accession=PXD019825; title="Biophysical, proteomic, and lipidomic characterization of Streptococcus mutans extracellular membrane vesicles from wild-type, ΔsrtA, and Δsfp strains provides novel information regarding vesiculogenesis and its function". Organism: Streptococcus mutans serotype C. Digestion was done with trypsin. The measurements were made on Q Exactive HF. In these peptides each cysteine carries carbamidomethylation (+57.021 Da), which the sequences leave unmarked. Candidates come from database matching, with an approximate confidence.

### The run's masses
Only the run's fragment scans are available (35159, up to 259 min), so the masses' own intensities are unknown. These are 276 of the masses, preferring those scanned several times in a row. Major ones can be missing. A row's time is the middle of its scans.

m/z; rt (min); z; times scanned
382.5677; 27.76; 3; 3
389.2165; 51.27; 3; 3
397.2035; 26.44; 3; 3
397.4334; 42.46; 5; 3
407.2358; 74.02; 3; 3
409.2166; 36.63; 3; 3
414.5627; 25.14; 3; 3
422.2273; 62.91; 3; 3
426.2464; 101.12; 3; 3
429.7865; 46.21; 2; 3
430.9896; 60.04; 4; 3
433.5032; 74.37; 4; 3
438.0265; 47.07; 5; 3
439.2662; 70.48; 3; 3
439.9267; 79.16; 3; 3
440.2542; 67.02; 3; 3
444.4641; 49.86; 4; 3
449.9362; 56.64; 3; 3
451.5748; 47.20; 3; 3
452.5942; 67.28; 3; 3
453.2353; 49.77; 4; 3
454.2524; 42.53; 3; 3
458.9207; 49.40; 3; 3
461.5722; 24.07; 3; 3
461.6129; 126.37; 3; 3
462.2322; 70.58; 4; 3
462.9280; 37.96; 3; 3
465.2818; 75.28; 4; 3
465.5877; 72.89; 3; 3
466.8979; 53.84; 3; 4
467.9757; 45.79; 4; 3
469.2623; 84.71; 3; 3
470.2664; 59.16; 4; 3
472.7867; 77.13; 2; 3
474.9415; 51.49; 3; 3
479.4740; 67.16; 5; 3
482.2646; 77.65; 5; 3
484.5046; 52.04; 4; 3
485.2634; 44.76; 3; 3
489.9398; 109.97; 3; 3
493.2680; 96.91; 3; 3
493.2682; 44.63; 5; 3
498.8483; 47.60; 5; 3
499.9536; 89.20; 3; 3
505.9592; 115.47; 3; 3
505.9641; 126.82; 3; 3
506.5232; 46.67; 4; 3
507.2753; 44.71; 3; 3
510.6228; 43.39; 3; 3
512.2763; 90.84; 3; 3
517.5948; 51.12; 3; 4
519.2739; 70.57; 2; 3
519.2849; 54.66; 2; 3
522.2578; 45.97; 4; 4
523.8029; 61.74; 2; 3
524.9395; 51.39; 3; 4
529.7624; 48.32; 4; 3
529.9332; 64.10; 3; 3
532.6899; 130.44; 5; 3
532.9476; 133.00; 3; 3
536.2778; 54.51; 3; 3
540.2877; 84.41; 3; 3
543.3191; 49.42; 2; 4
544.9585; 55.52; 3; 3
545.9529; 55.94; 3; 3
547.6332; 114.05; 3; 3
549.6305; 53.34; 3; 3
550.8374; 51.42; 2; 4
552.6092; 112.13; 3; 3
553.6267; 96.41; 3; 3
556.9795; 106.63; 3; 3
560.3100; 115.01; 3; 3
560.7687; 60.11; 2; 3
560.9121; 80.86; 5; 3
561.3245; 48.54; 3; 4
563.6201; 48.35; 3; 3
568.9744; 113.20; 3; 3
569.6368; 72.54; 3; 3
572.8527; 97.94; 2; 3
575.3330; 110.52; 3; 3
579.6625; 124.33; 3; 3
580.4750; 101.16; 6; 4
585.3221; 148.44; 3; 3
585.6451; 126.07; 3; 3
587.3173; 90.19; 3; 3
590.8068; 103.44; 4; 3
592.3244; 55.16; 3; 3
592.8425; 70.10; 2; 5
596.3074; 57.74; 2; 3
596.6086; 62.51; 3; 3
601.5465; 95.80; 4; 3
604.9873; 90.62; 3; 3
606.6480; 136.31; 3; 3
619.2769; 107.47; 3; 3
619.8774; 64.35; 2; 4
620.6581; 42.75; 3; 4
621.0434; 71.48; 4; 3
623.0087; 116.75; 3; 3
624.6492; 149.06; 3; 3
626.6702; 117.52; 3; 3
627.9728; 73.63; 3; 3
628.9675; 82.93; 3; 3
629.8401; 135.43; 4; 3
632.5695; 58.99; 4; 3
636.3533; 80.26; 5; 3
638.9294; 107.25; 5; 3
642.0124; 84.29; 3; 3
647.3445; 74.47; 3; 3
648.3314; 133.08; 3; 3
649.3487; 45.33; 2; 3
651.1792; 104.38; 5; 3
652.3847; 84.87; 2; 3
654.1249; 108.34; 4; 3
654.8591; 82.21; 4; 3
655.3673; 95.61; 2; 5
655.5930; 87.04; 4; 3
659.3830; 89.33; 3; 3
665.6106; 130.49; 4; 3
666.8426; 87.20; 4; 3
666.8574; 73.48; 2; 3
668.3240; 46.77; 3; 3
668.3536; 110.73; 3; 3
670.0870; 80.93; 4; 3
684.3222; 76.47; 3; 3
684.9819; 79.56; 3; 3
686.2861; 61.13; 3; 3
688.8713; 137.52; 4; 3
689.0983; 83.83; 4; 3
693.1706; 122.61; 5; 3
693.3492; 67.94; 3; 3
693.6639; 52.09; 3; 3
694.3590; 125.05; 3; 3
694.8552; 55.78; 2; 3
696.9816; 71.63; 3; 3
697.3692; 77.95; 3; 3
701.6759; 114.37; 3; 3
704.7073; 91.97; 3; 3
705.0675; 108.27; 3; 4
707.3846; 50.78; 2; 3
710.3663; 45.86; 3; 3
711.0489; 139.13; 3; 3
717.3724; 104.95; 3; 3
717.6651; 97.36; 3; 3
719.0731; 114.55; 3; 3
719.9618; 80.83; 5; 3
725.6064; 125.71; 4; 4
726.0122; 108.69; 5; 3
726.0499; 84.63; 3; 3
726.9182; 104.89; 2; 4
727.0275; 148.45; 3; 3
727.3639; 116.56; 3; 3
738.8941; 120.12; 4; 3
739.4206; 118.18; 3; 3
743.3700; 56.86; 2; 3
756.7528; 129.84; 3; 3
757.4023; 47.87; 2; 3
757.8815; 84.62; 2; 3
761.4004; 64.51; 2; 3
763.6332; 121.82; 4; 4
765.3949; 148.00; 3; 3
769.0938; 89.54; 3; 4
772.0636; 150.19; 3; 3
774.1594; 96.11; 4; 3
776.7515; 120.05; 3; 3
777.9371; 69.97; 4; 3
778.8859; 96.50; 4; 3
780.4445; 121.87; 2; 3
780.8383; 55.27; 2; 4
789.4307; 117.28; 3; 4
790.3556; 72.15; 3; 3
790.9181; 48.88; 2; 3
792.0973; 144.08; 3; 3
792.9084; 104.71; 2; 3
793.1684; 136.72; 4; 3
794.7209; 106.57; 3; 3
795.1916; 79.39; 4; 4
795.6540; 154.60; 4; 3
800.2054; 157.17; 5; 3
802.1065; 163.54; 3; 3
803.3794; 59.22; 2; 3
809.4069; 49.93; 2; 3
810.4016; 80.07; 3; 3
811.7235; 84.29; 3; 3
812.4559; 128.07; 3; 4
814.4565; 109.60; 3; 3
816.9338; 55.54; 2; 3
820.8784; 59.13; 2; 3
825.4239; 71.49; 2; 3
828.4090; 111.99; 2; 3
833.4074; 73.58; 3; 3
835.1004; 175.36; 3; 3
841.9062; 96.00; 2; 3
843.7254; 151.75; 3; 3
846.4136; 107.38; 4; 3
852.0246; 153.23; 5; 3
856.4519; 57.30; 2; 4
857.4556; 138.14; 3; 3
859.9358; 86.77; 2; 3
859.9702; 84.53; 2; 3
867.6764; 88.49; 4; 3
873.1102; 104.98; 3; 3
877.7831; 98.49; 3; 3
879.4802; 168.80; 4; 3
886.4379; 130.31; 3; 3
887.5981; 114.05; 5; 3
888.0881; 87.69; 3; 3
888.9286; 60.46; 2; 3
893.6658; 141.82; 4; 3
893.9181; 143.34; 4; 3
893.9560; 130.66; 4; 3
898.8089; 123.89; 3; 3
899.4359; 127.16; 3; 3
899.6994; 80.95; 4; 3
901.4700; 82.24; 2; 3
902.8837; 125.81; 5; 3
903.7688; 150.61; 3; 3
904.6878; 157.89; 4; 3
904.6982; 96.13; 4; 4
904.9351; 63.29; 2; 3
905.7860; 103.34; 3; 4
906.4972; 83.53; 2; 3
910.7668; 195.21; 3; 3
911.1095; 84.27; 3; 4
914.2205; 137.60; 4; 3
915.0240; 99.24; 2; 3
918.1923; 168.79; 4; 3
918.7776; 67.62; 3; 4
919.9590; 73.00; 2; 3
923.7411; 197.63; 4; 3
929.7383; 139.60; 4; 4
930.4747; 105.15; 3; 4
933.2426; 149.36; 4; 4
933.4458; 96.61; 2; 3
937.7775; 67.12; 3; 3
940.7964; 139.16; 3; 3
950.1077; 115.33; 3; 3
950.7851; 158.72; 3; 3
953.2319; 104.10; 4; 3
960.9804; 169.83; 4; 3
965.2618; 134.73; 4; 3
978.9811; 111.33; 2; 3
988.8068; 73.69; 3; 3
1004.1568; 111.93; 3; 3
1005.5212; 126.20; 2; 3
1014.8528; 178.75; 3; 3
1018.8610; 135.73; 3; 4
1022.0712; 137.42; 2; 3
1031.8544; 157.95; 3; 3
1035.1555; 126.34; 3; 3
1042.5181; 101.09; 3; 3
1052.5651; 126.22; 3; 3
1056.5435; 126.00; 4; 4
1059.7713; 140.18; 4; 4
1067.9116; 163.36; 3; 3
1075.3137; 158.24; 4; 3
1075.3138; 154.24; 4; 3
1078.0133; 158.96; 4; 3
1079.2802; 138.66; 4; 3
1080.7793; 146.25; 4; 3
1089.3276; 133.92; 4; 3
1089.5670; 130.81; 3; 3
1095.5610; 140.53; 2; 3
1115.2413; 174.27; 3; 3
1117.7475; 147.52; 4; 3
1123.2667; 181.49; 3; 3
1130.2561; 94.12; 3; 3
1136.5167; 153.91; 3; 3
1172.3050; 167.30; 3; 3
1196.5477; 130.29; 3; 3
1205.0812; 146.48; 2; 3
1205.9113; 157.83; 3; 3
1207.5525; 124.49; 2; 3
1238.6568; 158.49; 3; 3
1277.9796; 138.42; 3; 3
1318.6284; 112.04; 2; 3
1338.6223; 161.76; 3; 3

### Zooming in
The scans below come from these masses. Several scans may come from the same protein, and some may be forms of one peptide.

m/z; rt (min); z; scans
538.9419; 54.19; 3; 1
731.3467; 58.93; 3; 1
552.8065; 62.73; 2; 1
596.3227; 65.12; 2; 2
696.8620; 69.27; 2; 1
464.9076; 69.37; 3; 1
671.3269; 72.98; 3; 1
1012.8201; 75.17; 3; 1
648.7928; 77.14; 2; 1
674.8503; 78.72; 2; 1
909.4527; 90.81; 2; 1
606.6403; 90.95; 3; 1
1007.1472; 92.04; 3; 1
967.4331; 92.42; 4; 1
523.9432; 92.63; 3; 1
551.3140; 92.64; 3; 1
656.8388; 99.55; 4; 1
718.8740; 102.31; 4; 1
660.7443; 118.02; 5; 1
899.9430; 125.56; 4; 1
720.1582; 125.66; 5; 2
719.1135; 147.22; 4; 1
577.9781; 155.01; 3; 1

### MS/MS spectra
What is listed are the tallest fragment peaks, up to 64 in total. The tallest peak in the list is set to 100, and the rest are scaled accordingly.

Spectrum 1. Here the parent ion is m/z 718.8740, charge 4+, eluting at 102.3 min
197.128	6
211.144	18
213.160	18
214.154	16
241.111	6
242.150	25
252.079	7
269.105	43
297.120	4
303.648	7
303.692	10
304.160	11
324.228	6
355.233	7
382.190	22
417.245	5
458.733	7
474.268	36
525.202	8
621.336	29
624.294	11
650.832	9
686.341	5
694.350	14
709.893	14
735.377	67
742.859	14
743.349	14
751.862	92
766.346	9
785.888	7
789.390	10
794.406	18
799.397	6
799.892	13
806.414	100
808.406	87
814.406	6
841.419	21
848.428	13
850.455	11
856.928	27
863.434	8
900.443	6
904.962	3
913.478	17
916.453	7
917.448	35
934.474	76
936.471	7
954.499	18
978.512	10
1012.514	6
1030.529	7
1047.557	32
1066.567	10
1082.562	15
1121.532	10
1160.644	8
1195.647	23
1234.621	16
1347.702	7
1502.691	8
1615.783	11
Sequence: MHINQLLQHANSDLPLLQANFGLER 0.90
Fragment annotation: 211.144 internal-LP | 214.154 internal-QL-CO | 241.111 a2 | 242.150 internal-QL | 269.105 b2 | 303.648 b5-H2O++ | 304.160 y2 | 324.228 internal-LPL | 355.233 internal-QLL | 382.190 b3 | 417.245 y3 | 458.733 y8-H2O++ | 474.268 y4 | 621.336 y5 | 624.294 b5 | 650.832 b11++ | 694.350 b12++ | 735.377 y6 | 742.859 b13-H2O++ | 743.349 b13-NH3++ | 751.862 b13++ | 789.390 y7-NH3 | 799.397 b14-H2O++ | 799.892 b14-NH3++ | 806.414 y7 | 808.406 b14++ | 850.455 b7 | 856.928 b15++ | 904.962 b16-NH3++ | 913.478 b16++ | 916.453 y8-H2O | 917.448 y8-NH3 | 934.474 y8 | 978.512 b8 | 1030.529 y9-NH3 | 1047.557 y9 | 1160.644 y10 | 1615.783 b14

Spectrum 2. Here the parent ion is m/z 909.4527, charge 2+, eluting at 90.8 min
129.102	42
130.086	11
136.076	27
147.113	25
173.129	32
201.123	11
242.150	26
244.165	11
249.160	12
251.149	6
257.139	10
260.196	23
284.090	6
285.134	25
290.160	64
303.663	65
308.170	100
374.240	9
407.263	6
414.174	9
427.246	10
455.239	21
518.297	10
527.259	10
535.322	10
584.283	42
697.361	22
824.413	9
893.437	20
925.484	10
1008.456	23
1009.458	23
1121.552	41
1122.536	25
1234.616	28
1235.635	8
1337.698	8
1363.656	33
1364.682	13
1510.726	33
Sequence: GIHFEILDENDQFLK 0.99
Fragment annotation: 129.102 y1-H2O | 130.086 y1-NH3 | 147.113 y1 | 251.149 internal-IH | 257.139 internal-HF-CO | 260.196 y2 | 285.134 internal-HF | 290.160 b3-H2O | 308.170 b3 | 407.263 y3 | 414.174 internal-HFE | 427.246 a4 | 455.239 b4 | 518.297 y4-NH3 | 527.259 internal-IHFE | 535.322 y4 | 584.283 b5 | 697.361 b6 | 824.413 y13++ | 893.437 y7 | 925.484 b8 | 1008.456 y8 | 1009.458 y8 13C | 1121.552 y9 | 1234.616 y10 | 1363.656 y11 | 1510.726 y12

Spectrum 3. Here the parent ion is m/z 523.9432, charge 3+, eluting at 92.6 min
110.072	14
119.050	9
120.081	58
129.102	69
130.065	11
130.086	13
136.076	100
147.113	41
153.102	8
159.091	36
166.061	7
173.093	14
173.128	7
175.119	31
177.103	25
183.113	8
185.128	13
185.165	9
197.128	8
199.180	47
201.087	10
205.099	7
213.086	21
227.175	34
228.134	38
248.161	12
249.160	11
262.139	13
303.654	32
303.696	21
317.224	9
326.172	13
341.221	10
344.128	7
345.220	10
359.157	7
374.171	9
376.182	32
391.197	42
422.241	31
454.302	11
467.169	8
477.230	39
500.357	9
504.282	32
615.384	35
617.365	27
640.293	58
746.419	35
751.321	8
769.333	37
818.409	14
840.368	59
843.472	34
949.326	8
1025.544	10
Sequence: LILNYLAEYTNDK 0.99
Fragment annotation: 129.102 y1-H2O | 130.086 y1-NH3 | 136.076 imm Y | 147.113 y1 | 199.180 a2 | 227.175 b2 | 262.139 y2 | 341.221 internal-ILN | 359.157 y3-NH3 | 376.182 y3 | 391.197 internal-LNY | 454.302 b4 | 477.230 y4 | 504.282 internal-ILNY | 617.365 b5 | 640.293 y5 | 751.321 y6-H2O | 769.333 y6 | 840.368 y7

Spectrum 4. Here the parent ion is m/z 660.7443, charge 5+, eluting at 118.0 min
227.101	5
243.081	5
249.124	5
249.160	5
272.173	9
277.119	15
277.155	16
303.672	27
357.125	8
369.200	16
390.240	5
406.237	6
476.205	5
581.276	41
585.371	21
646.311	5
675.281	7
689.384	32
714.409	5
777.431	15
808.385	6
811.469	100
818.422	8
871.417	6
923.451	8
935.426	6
Sequence: SPLELIDLGDIELLM(+15.99)LQQEGYTPEDILPK with an M+1 precursor 0.30
Fragment annotation: 406.237 y7++ | 585.371 y5 | 714.409 y6 | 811.469 y7

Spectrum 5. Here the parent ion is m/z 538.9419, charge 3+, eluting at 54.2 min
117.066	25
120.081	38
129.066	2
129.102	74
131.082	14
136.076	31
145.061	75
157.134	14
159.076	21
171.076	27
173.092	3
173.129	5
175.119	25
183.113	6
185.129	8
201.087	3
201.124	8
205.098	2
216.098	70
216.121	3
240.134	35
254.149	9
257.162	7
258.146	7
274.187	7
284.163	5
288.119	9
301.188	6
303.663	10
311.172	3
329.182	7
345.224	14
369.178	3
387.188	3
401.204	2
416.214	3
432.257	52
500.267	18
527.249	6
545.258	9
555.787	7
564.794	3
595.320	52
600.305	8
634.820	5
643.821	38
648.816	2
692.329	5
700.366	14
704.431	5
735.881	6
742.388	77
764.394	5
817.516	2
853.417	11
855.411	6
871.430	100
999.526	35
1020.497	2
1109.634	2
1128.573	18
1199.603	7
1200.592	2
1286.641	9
Sequence: SGALSAEKEFYSAVR 0.99
Fragment annotation: 117.066 a2 | 120.081 imm F | 129.066 internal-GA | 131.082 internal-SA-CO | 136.076 imm Y | 145.061 b2 | 157.134 internal-AL-CO | 159.076 internal-SA | 173.092 internal-AE-CO | 173.129 internal-LS-CO | 175.119 y1 | 183.113 internal-LS-H2O | 185.129 internal-AL | 201.087 internal-AE | 201.124 internal-LS | 216.098 b3 | 240.134 internal-EK-H2O | 257.162 y2-NH3 | 258.146 internal-EK | 274.187 y2 | 288.119 internal-SAE | 301.188 a4 | 311.172 b4-H2O | 329.182 b4 | 345.224 y3 | 369.178 internal-EKE-H2O | 387.188 internal-EKE | 401.204 internal-LSAE | 416.214 b5 | 432.257 y4 | 500.267 y8++ | 555.787 y9-H2O++ | 595.320 y5 | 600.305 y10++ | 634.820 y11-H2O++ | 643.821 y11++ | 700.366 y12++ | 735.881 y13++ | 742.388 y6 | 764.394 y14++ | 853.417 y7-H2O | 871.430 y7 | 999.526 y8 | 1020.497 b10 | 1128.573 y9 | 1199.603 y10 | 1286.641 y11

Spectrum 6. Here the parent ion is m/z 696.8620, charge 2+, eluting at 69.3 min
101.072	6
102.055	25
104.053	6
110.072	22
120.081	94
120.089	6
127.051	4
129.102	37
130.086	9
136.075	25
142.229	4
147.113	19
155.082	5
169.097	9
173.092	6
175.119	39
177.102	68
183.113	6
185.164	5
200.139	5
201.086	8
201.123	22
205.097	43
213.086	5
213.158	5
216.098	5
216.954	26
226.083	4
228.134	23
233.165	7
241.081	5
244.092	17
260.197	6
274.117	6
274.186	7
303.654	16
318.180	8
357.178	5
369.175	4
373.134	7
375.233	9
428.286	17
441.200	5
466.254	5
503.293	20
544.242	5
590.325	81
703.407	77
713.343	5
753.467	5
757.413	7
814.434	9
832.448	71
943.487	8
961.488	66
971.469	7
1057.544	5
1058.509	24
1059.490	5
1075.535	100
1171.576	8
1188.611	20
Sequence: GFLNEELSQTVR 0.99
Fragment annotation: 101.072 imm Q | 102.055 imm E | 120.081 imm F | 175.119 y1 | 177.102 a2 | 183.113 internal-LS-H2O | 200.139 internal-LN-CO | 201.123 internal-LS | 205.097 b2 | 216.098 internal-SQ | 226.083 internal-NE-H2O | 228.134 internal-LN | 244.092 internal-NE | 274.186 y2 | 318.180 b3 | 357.178 internal-LNE | 373.134 internal-NEE | 375.233 y3 | 503.293 y4 | 544.242 b5-NH3 | 590.325 y5 | 703.407 y6 | 814.434 y7-H2O | 832.448 y7 | 943.487 y8-H2O | 961.488 y8 | 1058.509 y9-NH3 | 1075.535 y9 | 1171.576 y10-NH3 | 1188.611 y10

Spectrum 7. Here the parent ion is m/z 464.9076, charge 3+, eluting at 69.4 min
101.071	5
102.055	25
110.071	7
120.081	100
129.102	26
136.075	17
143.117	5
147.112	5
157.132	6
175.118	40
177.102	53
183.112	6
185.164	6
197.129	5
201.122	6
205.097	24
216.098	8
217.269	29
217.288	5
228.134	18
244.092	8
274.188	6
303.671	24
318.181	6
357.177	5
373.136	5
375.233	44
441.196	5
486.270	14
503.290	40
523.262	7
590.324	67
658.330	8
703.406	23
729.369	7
Same neutral mass as scan 6, at another charge and at about the same time. The peaks in common include scan 6's b2, b3, y1, y2, y3, y4, y5 and y6.
Sequence: GFLNEELSQTVR 0.99
Fragment annotation: 101.071 imm Q | 102.055 imm E | 120.081 imm F | 175.118 y1 | 177.102 a2 | 183.112 internal-LS-H2O | 201.122 internal-LS | 205.097 b2 | 216.098 internal-SQ | 228.134 internal-LN | 244.092 internal-NE | 274.188 y2 | 318.181 b3 | 357.177 internal-LNE | 373.136 internal-NEE | 375.233 y3 | 486.270 y4-NH3 | 503.290 y4 | 590.324 y5 | 703.406 y6

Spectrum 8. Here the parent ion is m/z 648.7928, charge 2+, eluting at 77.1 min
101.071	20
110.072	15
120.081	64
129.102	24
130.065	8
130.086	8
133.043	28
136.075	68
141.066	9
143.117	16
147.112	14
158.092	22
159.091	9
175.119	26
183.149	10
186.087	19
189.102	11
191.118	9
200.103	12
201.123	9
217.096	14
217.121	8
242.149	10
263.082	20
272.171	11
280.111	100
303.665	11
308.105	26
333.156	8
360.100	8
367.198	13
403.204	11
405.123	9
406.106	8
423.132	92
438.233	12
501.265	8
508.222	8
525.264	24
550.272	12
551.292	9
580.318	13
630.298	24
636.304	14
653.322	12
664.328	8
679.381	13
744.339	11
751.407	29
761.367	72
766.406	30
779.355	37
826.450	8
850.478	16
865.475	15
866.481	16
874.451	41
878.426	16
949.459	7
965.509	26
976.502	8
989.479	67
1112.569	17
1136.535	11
Sequence: CFDLNPFNNR 0.99
Fragment annotation: 120.081 imm F | 133.043 a1 | 158.092 y1-NH3 | 175.119 y1 | 280.111 a2 | 308.105 b2 | 403.204 y3 | 405.123 b3-H2O | 423.132 b3 | 550.272 y4 | 630.298 y5-NH3 | 744.339 y6-NH3 | 761.367 y6 | 874.451 y7 | 989.479 y8
Likely interfering peptide: KETAAYDVAQVLQSAGYK, 3+, precursor 648.00. Ions: 147.112 y1 | 367.198 y3 | 438.233 y4 | 501.265 b5 | 525.264 y5 | 653.322 y6 | 664.328 b6 | 766.406 y7 | 779.355 b7 | 865.475 y8 | 878.426 b8 | 949.459 b9

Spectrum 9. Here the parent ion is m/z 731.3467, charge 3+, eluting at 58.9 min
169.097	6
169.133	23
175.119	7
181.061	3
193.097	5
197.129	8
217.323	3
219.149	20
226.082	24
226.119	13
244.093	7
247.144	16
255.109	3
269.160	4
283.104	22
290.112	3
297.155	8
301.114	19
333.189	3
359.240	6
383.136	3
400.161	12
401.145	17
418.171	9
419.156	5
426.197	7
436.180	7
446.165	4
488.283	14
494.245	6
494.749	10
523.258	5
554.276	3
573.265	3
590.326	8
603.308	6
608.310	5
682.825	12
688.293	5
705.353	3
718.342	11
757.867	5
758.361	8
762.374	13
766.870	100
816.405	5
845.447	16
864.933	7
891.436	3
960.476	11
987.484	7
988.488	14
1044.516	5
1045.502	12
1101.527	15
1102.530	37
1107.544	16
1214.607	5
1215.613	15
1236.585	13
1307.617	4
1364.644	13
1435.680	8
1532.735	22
Sequence: ENGYPVPAGAEFDNKDEALR 0.99
Fragment annotation: 169.097 internal-PA | 169.133 internal-PV-CO | 175.119 y1 | 197.129 internal-PV | 226.082 b2-H2O | 226.119 internal-PAG | 244.093 b2 | 283.104 b3-H2O | 297.155 internal-PAGA | 301.114 b3 | 359.240 y3 | 426.197 internal-PAGAE | 446.165 b4-H2O | 488.283 y4 | 554.276 y9++ | 573.265 internal-PAGAEF | 603.308 y5 | 682.825 y12++ | 718.342 y13++ | 757.867 y14-H2O++ | 758.361 y14-NH3++ | 766.870 y14++ | 816.405 y15++ | 845.447 y7 | 864.933 y16++ | 960.476 y8 | 1107.544 y9 | 1236.585 y10 | 1307.617 y11 | 1364.644 y12 | 1435.680 y13 | 1532.735 y14
Likely interfering peptide: FVIGGPQGDSGLTGR, 2+, precursor 730.88. Ions: 247.144 b2 | 333.189 y3 | 590.326 y6 | 705.353 y7 | 762.374 y8 | 987.484 y10 | 1101.527 y12 | 1214.607 y13

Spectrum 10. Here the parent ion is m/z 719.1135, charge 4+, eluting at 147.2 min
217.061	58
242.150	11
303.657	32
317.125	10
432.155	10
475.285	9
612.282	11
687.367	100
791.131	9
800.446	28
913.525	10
Sequence: QLAANMATAMGAWVCGVDLIIPDTNLK 0.60
Fragment annotation: 242.150 b2 | 317.125 internal-ANM | 432.155 internal-CGVD | 475.285 y4 | 612.282 b6-NH3 | 687.367 y6 | 800.446 y7 | 913.525 y8

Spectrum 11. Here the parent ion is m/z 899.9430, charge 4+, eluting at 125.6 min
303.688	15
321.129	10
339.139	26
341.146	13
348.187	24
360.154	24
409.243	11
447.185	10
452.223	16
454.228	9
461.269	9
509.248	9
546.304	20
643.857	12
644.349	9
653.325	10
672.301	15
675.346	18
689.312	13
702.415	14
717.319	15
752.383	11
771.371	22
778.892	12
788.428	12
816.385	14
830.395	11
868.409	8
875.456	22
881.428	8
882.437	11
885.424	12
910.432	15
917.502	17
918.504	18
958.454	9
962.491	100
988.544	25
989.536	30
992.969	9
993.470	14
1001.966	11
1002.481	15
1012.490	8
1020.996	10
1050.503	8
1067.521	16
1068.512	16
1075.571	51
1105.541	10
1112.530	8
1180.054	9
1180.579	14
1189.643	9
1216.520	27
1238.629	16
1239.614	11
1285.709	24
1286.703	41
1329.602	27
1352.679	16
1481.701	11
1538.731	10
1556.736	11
Sequence: NSHLGYVNTDDIKVPFDSLENYISSIEHYVK 0.99
Fragment annotation: 321.129 b3-H2O | 339.139 b3 | 360.154 internal-PFD | 409.243 y3 | 447.185 internal-PFDS | 452.223 b4 | 509.248 b5 | 546.304 y4 | 672.301 b6 | 675.346 y5 | 689.312 internal-PFDSLE | 771.371 b7 | 778.892 b14++ | 788.428 y6 | 868.409 b8-NH3 | 875.456 y7 | 885.424 b8 | 958.454 b17++ | 962.491 y8 | 992.969 b18-H2O++ | 993.470 b18-NH3++ | 1001.966 b18++ | 1012.490 y17-NH3++ | 1020.996 y17++ | 1075.571 y9 | 1180.054 b21++ | 1216.520 b11 | 1238.629 y10 | 1239.614 y21-H2O++ | 1329.602 b12 | 1352.679 y11 | 1481.701 y12 | 1538.731 b14-H2O

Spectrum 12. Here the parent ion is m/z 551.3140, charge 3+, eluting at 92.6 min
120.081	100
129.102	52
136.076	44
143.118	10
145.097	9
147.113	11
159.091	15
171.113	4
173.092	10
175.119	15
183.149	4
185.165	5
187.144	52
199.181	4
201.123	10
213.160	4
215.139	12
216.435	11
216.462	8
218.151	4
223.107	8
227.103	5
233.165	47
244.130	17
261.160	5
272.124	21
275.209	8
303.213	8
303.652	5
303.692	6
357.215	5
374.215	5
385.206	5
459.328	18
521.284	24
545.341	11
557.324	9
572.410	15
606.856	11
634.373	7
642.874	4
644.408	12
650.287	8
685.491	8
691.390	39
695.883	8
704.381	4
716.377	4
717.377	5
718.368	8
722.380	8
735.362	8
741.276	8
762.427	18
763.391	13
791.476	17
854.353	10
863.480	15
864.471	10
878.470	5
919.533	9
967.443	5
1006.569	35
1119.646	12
Sequence: LPSYYDDLLIAIKK 0.90
Fragment annotation: 129.102 y1-H2O | 136.076 imm Y | 147.113 y1 | 183.149 a2 | 275.209 y2 | 459.328 y4 | 572.410 y5 | 685.491 y6 | 854.353 b7 | 967.443 b8

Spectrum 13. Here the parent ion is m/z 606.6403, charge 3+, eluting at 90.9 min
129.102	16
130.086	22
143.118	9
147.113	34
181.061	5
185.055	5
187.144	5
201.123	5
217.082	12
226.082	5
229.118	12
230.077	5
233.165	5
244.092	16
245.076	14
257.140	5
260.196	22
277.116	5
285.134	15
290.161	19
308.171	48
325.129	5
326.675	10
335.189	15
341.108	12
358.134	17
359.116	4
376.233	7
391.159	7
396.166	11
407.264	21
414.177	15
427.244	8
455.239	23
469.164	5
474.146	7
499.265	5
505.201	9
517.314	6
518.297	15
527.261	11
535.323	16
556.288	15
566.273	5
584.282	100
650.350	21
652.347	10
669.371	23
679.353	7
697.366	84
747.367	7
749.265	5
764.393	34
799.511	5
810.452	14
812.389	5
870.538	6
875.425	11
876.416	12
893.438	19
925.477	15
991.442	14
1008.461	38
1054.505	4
The same neutral mass as scan 2, at another charge and at about the same time. The peaks in common include that scan's b6, b8, y1, y2, y3, y4, y7 and y8.
Sequence: GIHFEILDENDQFLK 0.99
Fragment annotation: 129.102 y1-H2O | 130.086 y1-NH3 | 143.118 a2 | 147.113 y1 | 201.123 internal-LD-CO | 217.082 internal-DE-CO | 226.082 internal-EN-H2O | 229.118 internal-LD | 230.077 internal-ND | 244.092 internal-EN | 245.076 internal-DE | 257.140 internal-HF-CO | 260.196 y2 | 277.116 internal-FE | 285.134 internal-HF | 290.161 b3-H2O | 308.171 b3 | 341.108 internal-DEN-H2O | 358.134 internal-NDQ | 359.116 internal-DEN | 391.159 internal-DQF | 396.166 internal-HFE-H2O | 407.264 y3 | 414.177 internal-HFE | 427.244 a4 | 455.239 b4 | 474.146 internal-DEND | 505.201 internal-NDQF | 517.314 y4-H2O | 518.297 y4-NH3 | 527.261 internal-IHFE | 535.323 y4 | 556.288 a5 | 566.273 b5-H2O | 584.282 b5 | 650.350 y5 | 669.371 a6 | 679.353 b6-H2O | 697.366 b6 | 747.367 y6-NH3 | 764.393 y6 | 810.452 b7 | 875.425 y7-H2O | 876.416 y7-NH3 | 893.438 y7 | 925.477 b8 | 991.442 y8-NH3 | 1008.461 y8

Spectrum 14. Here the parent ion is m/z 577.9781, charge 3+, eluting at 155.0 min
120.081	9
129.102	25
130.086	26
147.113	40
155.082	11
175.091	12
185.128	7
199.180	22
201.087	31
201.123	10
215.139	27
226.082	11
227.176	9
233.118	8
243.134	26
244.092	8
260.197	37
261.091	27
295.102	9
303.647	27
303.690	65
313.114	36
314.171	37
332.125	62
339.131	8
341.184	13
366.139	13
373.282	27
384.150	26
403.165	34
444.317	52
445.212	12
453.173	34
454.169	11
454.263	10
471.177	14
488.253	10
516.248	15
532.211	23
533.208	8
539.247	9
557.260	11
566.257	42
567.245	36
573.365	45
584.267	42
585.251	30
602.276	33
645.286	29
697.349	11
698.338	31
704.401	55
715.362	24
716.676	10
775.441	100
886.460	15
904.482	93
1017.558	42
Sequence: ENSASLIIEAMEALIK 0.99
Fragment annotation: 129.102 y1-H2O | 130.086 y1-NH3 | 147.113 y1 | 185.128 internal-AL | 199.180 internal-LI-CO | 201.087 internal-EA | 201.123 internal-SL | 215.139 internal-IE-CO | 226.082 b2-H2O | 227.176 internal-LI | 243.134 internal-IE | 244.092 b2 | 260.197 y2 | 261.091 internal-ME | 313.114 b3-H2O | 314.171 internal-IEA | 332.125 internal-EAM | 373.282 y3 | 384.150 b4-H2O | 403.165 internal-AMEA | 444.317 y4 | 445.212 internal-IEAM | 573.365 y5 | 584.267 b6-H2O | 585.251 b6-NH3 | 602.276 b6 | 697.349 b7-H2O | 698.338 b7-NH3 | 704.401 y6 | 715.362 b7 | 775.441 y7 | 886.460 y8-H2O | 904.482 y8 | 1017.558 y9

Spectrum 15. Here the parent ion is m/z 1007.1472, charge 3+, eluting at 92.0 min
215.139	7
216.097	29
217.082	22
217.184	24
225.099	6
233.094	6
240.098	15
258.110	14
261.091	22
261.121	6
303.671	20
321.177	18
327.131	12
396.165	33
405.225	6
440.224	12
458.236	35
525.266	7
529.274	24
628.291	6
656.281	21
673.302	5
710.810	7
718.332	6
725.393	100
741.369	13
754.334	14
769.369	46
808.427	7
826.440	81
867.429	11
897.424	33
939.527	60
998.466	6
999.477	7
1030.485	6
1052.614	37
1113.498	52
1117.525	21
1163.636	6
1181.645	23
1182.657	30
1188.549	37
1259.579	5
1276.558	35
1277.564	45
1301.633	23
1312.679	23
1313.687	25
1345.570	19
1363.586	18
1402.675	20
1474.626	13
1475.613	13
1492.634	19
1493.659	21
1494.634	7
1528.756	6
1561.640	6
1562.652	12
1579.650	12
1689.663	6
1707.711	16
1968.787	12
Sequence: (-17.03)-QFHPYIQTDYSESQMELITPVAHSSK 0.99
Fragment annotation: 215.139 internal-IT | 216.097 internal-SQ | 217.082 internal-TD | 225.099 internal-HS | 233.094 internal-ME-CO | 261.091 internal-ME | 261.121 internal-PY | 321.177 y3 | 396.165 b3 | 405.225 internal-PVAH | 440.224 y4-H2O | 458.236 y4 | 529.274 y5 | 628.291 a5 | 656.281 b5 | 673.302 b11-H2O++ | 725.393 y7 | 741.369 a6 | 769.369 b6 | 808.427 y8-H2O | 826.440 y8 | 897.424 b7 | 939.527 y9 | 998.466 b8 | 999.477 b8 13C | 1052.614 y10 | 1113.498 b9 | 1117.525 y20-NH3++ | 1163.636 y11-H2O | 1181.645 y11 | 1182.657 y11 13C | 1276.558 b10 | 1277.564 b10 13C | 1312.679 y12 | 1313.687 y12 13C | 1345.570 b11-H2O | 1363.586 b11 | 1474.626 b12-H2O | 1475.613 b12-NH3 | 1492.634 b12 | 1561.640 b13-H2O | 1562.652 b13-NH3 | 1579.650 b13 | 1707.711 b14

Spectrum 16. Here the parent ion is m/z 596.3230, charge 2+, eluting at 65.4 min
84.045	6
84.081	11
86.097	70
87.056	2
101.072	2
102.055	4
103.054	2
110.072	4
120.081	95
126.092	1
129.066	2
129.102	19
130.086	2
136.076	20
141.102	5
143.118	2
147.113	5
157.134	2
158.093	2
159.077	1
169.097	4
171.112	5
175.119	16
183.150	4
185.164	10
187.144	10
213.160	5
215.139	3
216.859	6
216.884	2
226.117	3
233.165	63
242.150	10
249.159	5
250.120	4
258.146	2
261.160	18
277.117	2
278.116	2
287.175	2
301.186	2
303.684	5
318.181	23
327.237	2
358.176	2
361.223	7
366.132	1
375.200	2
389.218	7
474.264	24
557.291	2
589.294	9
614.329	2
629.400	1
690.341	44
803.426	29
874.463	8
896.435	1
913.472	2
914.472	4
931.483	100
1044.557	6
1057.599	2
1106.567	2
Sequence: FLGAITDVAER 0.99
Fragment annotation: 84.045 imm E-H2O | 86.097 imm L/I | 101.072 internal-GA-CO | 102.055 imm E | 120.081 imm F | 129.066 internal-GA | 143.118 internal-LG-CO | 158.093 y1-NH3 | 171.112 internal-LG | 175.119 y1 | 187.144 internal-IT-CO | 215.139 internal-IT | 233.165 a2 | 242.150 internal-LGA | 261.160 b2 | 318.181 b3 | 361.223 a4 | 375.200 y3 | 389.218 b4 | 474.264 y4 | 589.294 y5 | 690.341 y6 | 803.426 y7 | 874.463 y8 | 913.472 y9-H2O | 931.483 y9

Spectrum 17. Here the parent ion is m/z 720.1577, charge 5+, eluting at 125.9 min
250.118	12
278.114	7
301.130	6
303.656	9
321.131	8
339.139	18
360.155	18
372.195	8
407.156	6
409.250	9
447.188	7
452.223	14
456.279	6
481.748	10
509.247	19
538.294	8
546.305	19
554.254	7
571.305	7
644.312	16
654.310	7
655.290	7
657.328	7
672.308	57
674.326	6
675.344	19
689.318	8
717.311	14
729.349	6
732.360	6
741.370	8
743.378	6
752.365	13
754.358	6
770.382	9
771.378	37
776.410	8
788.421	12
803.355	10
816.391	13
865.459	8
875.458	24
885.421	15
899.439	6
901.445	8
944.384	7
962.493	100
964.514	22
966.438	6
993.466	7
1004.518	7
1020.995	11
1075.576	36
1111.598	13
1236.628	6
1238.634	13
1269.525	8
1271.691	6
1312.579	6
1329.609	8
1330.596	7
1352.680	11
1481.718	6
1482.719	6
Same neutral mass as scan 11, in a different charge state and at about the same time. The peaks in common include that scan's y6, y7, y8, y9, y10, y11, y12 and y17++.
Sequence: NSHLGYVNTDDIKVPFDSLENYISSIEHYVK 0.99
Fragment annotation: 250.118 internal-NY-CO | 278.114 internal-NY | 301.130 internal-HY | 321.131 b3-H2O | 339.139 b3 | 360.155 internal-PFD | 407.156 internal-ENY | 409.250 y3 | 447.188 internal-PFDS | 452.223 b4 | 456.279 internal-DIKV | 481.748 y8++ | 509.247 b5 | 538.294 y9++ | 546.305 y4 | 644.312 a6 | 655.290 b6-NH3 | 657.328 y5-H2O | 672.308 b6 | 675.344 y5 | 729.349 b13++ | 732.360 y12-H2O++ | 741.370 y12++ | 743.378 a7 | 754.358 b7-NH3 | 770.382 b14-NH3++ | 771.378 b7 | 788.421 y6 | 875.458 y7 | 885.421 b8 | 962.493 y8 | 993.466 b18-NH3++ | 1020.995 y17++ | 1075.576 y9 | 1238.634 y10 | 1312.579 b12-NH3 | 1329.609 b12 | 1352.680 y11 | 1481.718 y12 | 1482.719 y12 13C

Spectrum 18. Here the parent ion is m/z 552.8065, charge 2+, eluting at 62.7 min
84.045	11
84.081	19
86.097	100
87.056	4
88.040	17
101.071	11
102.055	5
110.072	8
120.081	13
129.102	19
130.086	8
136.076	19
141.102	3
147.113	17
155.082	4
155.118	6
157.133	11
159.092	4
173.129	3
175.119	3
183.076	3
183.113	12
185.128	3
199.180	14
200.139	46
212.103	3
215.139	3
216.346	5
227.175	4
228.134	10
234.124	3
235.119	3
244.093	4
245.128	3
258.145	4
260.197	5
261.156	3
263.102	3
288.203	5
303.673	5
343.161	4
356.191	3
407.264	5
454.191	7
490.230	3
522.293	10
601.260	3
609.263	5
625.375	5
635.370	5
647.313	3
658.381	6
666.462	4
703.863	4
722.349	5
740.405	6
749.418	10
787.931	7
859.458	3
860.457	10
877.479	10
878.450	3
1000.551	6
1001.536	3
Sequence: NLQNIDFIK 0.99
Fragment annotation: 84.045 imm Q-NH3 | 84.081 imm K-NH3 | 86.097 imm L/I | 87.056 a1 | 88.040 imm D | 101.071 imm Q | 120.081 imm F | 129.102 y1-H2O | 130.086 y1-NH3 | 147.113 y1 | 200.139 a2 | 228.134 b2 | 260.197 y2 | 263.102 internal-DF | 343.161 internal-NID | 356.191 b3 | 407.264 y3 | 490.230 internal-NIDF | 522.293 y4 | 635.370 y5 | 749.418 y6 | 859.458 y7-H2O | 860.457 y7-NH3 | 877.479 y7

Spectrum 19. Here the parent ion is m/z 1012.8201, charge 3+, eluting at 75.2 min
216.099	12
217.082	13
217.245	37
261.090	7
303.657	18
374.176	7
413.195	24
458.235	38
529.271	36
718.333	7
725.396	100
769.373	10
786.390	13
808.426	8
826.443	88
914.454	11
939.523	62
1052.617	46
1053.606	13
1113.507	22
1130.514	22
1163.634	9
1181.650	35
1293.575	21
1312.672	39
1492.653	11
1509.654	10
Against scan 15, this peptide measures about 17.02 Da heavier. The peaks in common include that scan's y4, y5, y7, y8, y9, y10, y11 and y12. Moved by the same mass: that scan's b3 to 413.195, b6 to 786.390, b7 to 914.454, b9 to 1130.514, b10 to 1293.575.
Sequence: QFHPYIQTDYSESQMELITPVAHSSK 0.99
Fragment annotation: 216.099 internal-SQ | 217.082 internal-TD | 261.090 internal-ME | 374.176 internal-MEL | 413.195 b3 | 458.235 y4 | 529.271 y5 | 725.396 y7 | 769.373 b6-NH3 | 786.390 b6 | 808.426 y8-H2O | 826.443 y8 | 914.454 b7 | 939.523 y9 | 1052.617 y10 | 1113.507 b9-NH3 | 1130.514 b9 | 1163.634 y11-H2O | 1181.650 y11 | 1293.575 b10 | 1312.672 y12 | 1492.653 b12-NH3 | 1509.654 b12

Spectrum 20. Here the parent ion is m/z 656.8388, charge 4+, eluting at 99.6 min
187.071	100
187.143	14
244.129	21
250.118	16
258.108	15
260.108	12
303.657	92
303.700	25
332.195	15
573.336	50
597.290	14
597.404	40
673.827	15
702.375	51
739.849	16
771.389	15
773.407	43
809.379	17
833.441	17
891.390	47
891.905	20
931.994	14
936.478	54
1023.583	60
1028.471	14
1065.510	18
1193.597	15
Sequence: unidentified

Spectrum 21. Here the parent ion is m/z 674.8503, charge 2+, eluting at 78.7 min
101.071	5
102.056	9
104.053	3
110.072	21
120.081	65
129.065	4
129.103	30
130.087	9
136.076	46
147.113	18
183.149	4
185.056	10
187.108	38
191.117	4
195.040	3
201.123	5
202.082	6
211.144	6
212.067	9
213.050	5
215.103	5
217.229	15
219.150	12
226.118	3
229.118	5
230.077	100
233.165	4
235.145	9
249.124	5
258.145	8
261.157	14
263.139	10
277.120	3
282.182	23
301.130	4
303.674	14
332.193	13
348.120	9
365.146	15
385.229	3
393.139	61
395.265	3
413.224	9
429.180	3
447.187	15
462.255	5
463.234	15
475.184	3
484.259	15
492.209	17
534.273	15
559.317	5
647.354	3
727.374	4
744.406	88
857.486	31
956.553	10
Sequence: DNYVIPLAMANK 0.99
Fragment annotation: 104.053 imm M | 129.103 y1-H2O | 130.087 y1-NH3 | 136.076 imm Y | 147.113 y1 | 183.149 internal-IP-CO | 202.082 a2 | 211.144 internal-IP | 212.067 b2-H2O | 213.050 b2-NH3 | 230.077 b2 | 235.145 internal-YV-CO | 261.157 y2 | 263.139 internal-YV | 282.182 internal-PLA | 332.193 y3 | 365.146 a3 | 393.139 b3 | 395.265 internal-IPLA | 413.224 internal-PLAM | 463.234 y4 | 475.184 b4-NH3 | 484.259 internal-PLAMA | 492.209 b4 | 534.273 y5 | 647.354 y6 | 727.374 y7-NH3 | 744.406 y7 | 857.486 y8 | 956.553 y9

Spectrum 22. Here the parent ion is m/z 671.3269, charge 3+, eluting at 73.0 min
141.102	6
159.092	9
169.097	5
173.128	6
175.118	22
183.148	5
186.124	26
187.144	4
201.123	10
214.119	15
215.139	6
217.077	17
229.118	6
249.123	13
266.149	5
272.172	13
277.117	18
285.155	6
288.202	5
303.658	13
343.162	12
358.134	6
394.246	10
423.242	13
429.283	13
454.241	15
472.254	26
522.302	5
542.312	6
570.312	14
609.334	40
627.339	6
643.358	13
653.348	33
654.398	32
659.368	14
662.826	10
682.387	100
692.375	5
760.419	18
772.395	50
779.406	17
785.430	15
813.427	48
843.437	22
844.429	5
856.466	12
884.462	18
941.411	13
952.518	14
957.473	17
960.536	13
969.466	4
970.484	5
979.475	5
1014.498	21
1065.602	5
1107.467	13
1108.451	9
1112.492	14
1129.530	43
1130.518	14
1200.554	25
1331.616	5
Sequence: no confident match

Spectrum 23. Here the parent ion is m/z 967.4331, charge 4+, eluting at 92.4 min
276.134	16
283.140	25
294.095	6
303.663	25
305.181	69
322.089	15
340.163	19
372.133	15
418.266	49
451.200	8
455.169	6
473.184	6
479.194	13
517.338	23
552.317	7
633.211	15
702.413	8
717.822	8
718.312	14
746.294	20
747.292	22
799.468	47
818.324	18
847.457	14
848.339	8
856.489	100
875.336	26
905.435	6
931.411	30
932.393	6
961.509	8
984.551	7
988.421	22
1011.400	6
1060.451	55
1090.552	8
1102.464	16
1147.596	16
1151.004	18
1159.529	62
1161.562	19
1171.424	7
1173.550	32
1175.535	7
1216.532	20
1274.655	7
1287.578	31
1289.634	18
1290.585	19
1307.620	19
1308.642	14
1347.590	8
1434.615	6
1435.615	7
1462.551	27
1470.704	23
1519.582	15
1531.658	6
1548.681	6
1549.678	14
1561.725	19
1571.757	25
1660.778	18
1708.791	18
Sequence: GKPNCTCIELNFN(+0.98)PSMYMHTYCYQGPGQVITGK 0.65 / GKPNCTCIELN(+0.98)FNPSMYMHTYCYQGPGQVITGK 0.10 / GKPNCTCIELNFNPSMYMHTYCYQGPGQVITGK with an M+1 precursor 0.10
Fragment annotation for the leading candidate: 283.140 internal-QGP | 305.181 y3 | 340.163 internal-QGPG | 372.133 internal-PNC | 418.266 y4 | 473.184 internal-PNCT | 479.194 internal-PSMY | 517.338 y5 | 633.211 internal-PNCTC | 702.413 y7 | 717.822 b12++ | 746.294 internal-PNCTCI | 747.292 internal-PSMYMH | 799.468 y8 | 818.324 b7 | 856.489 y9 | 931.411 b8 | 984.551 y10 | 1060.451 b9 | 1102.464 y19-NH3++ | 1147.596 y11 | 1151.004 y20-NH3++ | 1159.529 y20++ | 1173.550 b10 | 1287.578 b11 | 1289.634 y12-H2O | 1290.585 y22++ | 1307.620 y12 | 1347.590 y23++ | 1470.704 y13 | 1531.658 b13-H2O | 1549.678 b13 | 1571.757 y14 | 1708.791 y15

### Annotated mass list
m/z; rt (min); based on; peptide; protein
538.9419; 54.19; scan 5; SGALSAEKEFYSAVR; gshAB
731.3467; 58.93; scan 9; ENGYPVPAGAEFDNKDEALR; gshAB
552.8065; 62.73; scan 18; NLQNIDFIK; Alpha/beta superfamily hydrolase (Q8DTK0)
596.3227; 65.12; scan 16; FLGAITDVAER; gshAB
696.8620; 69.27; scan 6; GFLNEELSQTVR; gshAB
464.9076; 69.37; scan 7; GFLNEELSQTVR; gshAB
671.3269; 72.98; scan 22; unlabelled; -
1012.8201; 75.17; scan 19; QFHPYIQTDYSESQMELITPVAHSSK; gshAB
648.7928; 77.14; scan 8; CFDLNPFNNR; gshAB
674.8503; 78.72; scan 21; DNYVIPLAMANK; gshAB
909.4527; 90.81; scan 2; GIHFEILDENDQFLK; gshAB
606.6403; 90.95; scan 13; GIHFEILDENDQFLK; gshAB
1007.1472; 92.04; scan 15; (-17.03)-QFHPYIQTDYSESQMELITPVAHSSK; gshAB
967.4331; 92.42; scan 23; GKPNCTCIELNFN(+0.98)PSMYMHTYCYQGPGQVITGK (modification uncertain); gshAB
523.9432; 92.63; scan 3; LILNYLAEYTNDK; Alpha/beta superfamily hydrolase (Q8DTK0)
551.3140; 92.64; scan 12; LPSYYDDLLIAIKK; gshAB
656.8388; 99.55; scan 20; unlabelled; -
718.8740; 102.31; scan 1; MHINQLLQHANSDLPLLQANFGLER; gshAB
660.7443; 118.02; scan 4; SPLELIDLGDIELLM(+15.99)LQQEGYTPEDILPK with an M+1 precursor (only a guess); a variant or close relative of gshAB, if the peptide is right
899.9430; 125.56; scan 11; NSHLGYVNTDDIKVPFDSLENYISSIEHYVK; gshAB
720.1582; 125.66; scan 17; NSHLGYVNTDDIKVPFDSLENYISSIEHYVK; gshAB
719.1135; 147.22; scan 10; QLAANMATAMGAWVCGVDLIIPDTNLK (uncertain); gshAB, if the peptide is right
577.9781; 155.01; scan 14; ENSASLIIEAMEALIK; gshAB

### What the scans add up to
- Scans 1, 2, 5, 6, 7, 8, 9, 11, 12, 13, 14, 15, 16, 17, 19, 21 and 23: 13 peptides of Glutathione biosynthesis bifunctional protein GshAB (gshAB, Q8DW15). These scans cover residues 1-25, 50-75, 80-90, 201-212, 216-261, 283-292, 344-359, 363-376, 441-455, 474-485, 494-513 and 709-741 of its 754 residues. Scans 4 and 10 may belong here too.
- Scans 3 and 18: 2 peptides of Alpha/beta superfamily hydrolase (SMU_1337c, Q8DTK0). These scans cover residues 83-95 and 133-141 of its 249 residues.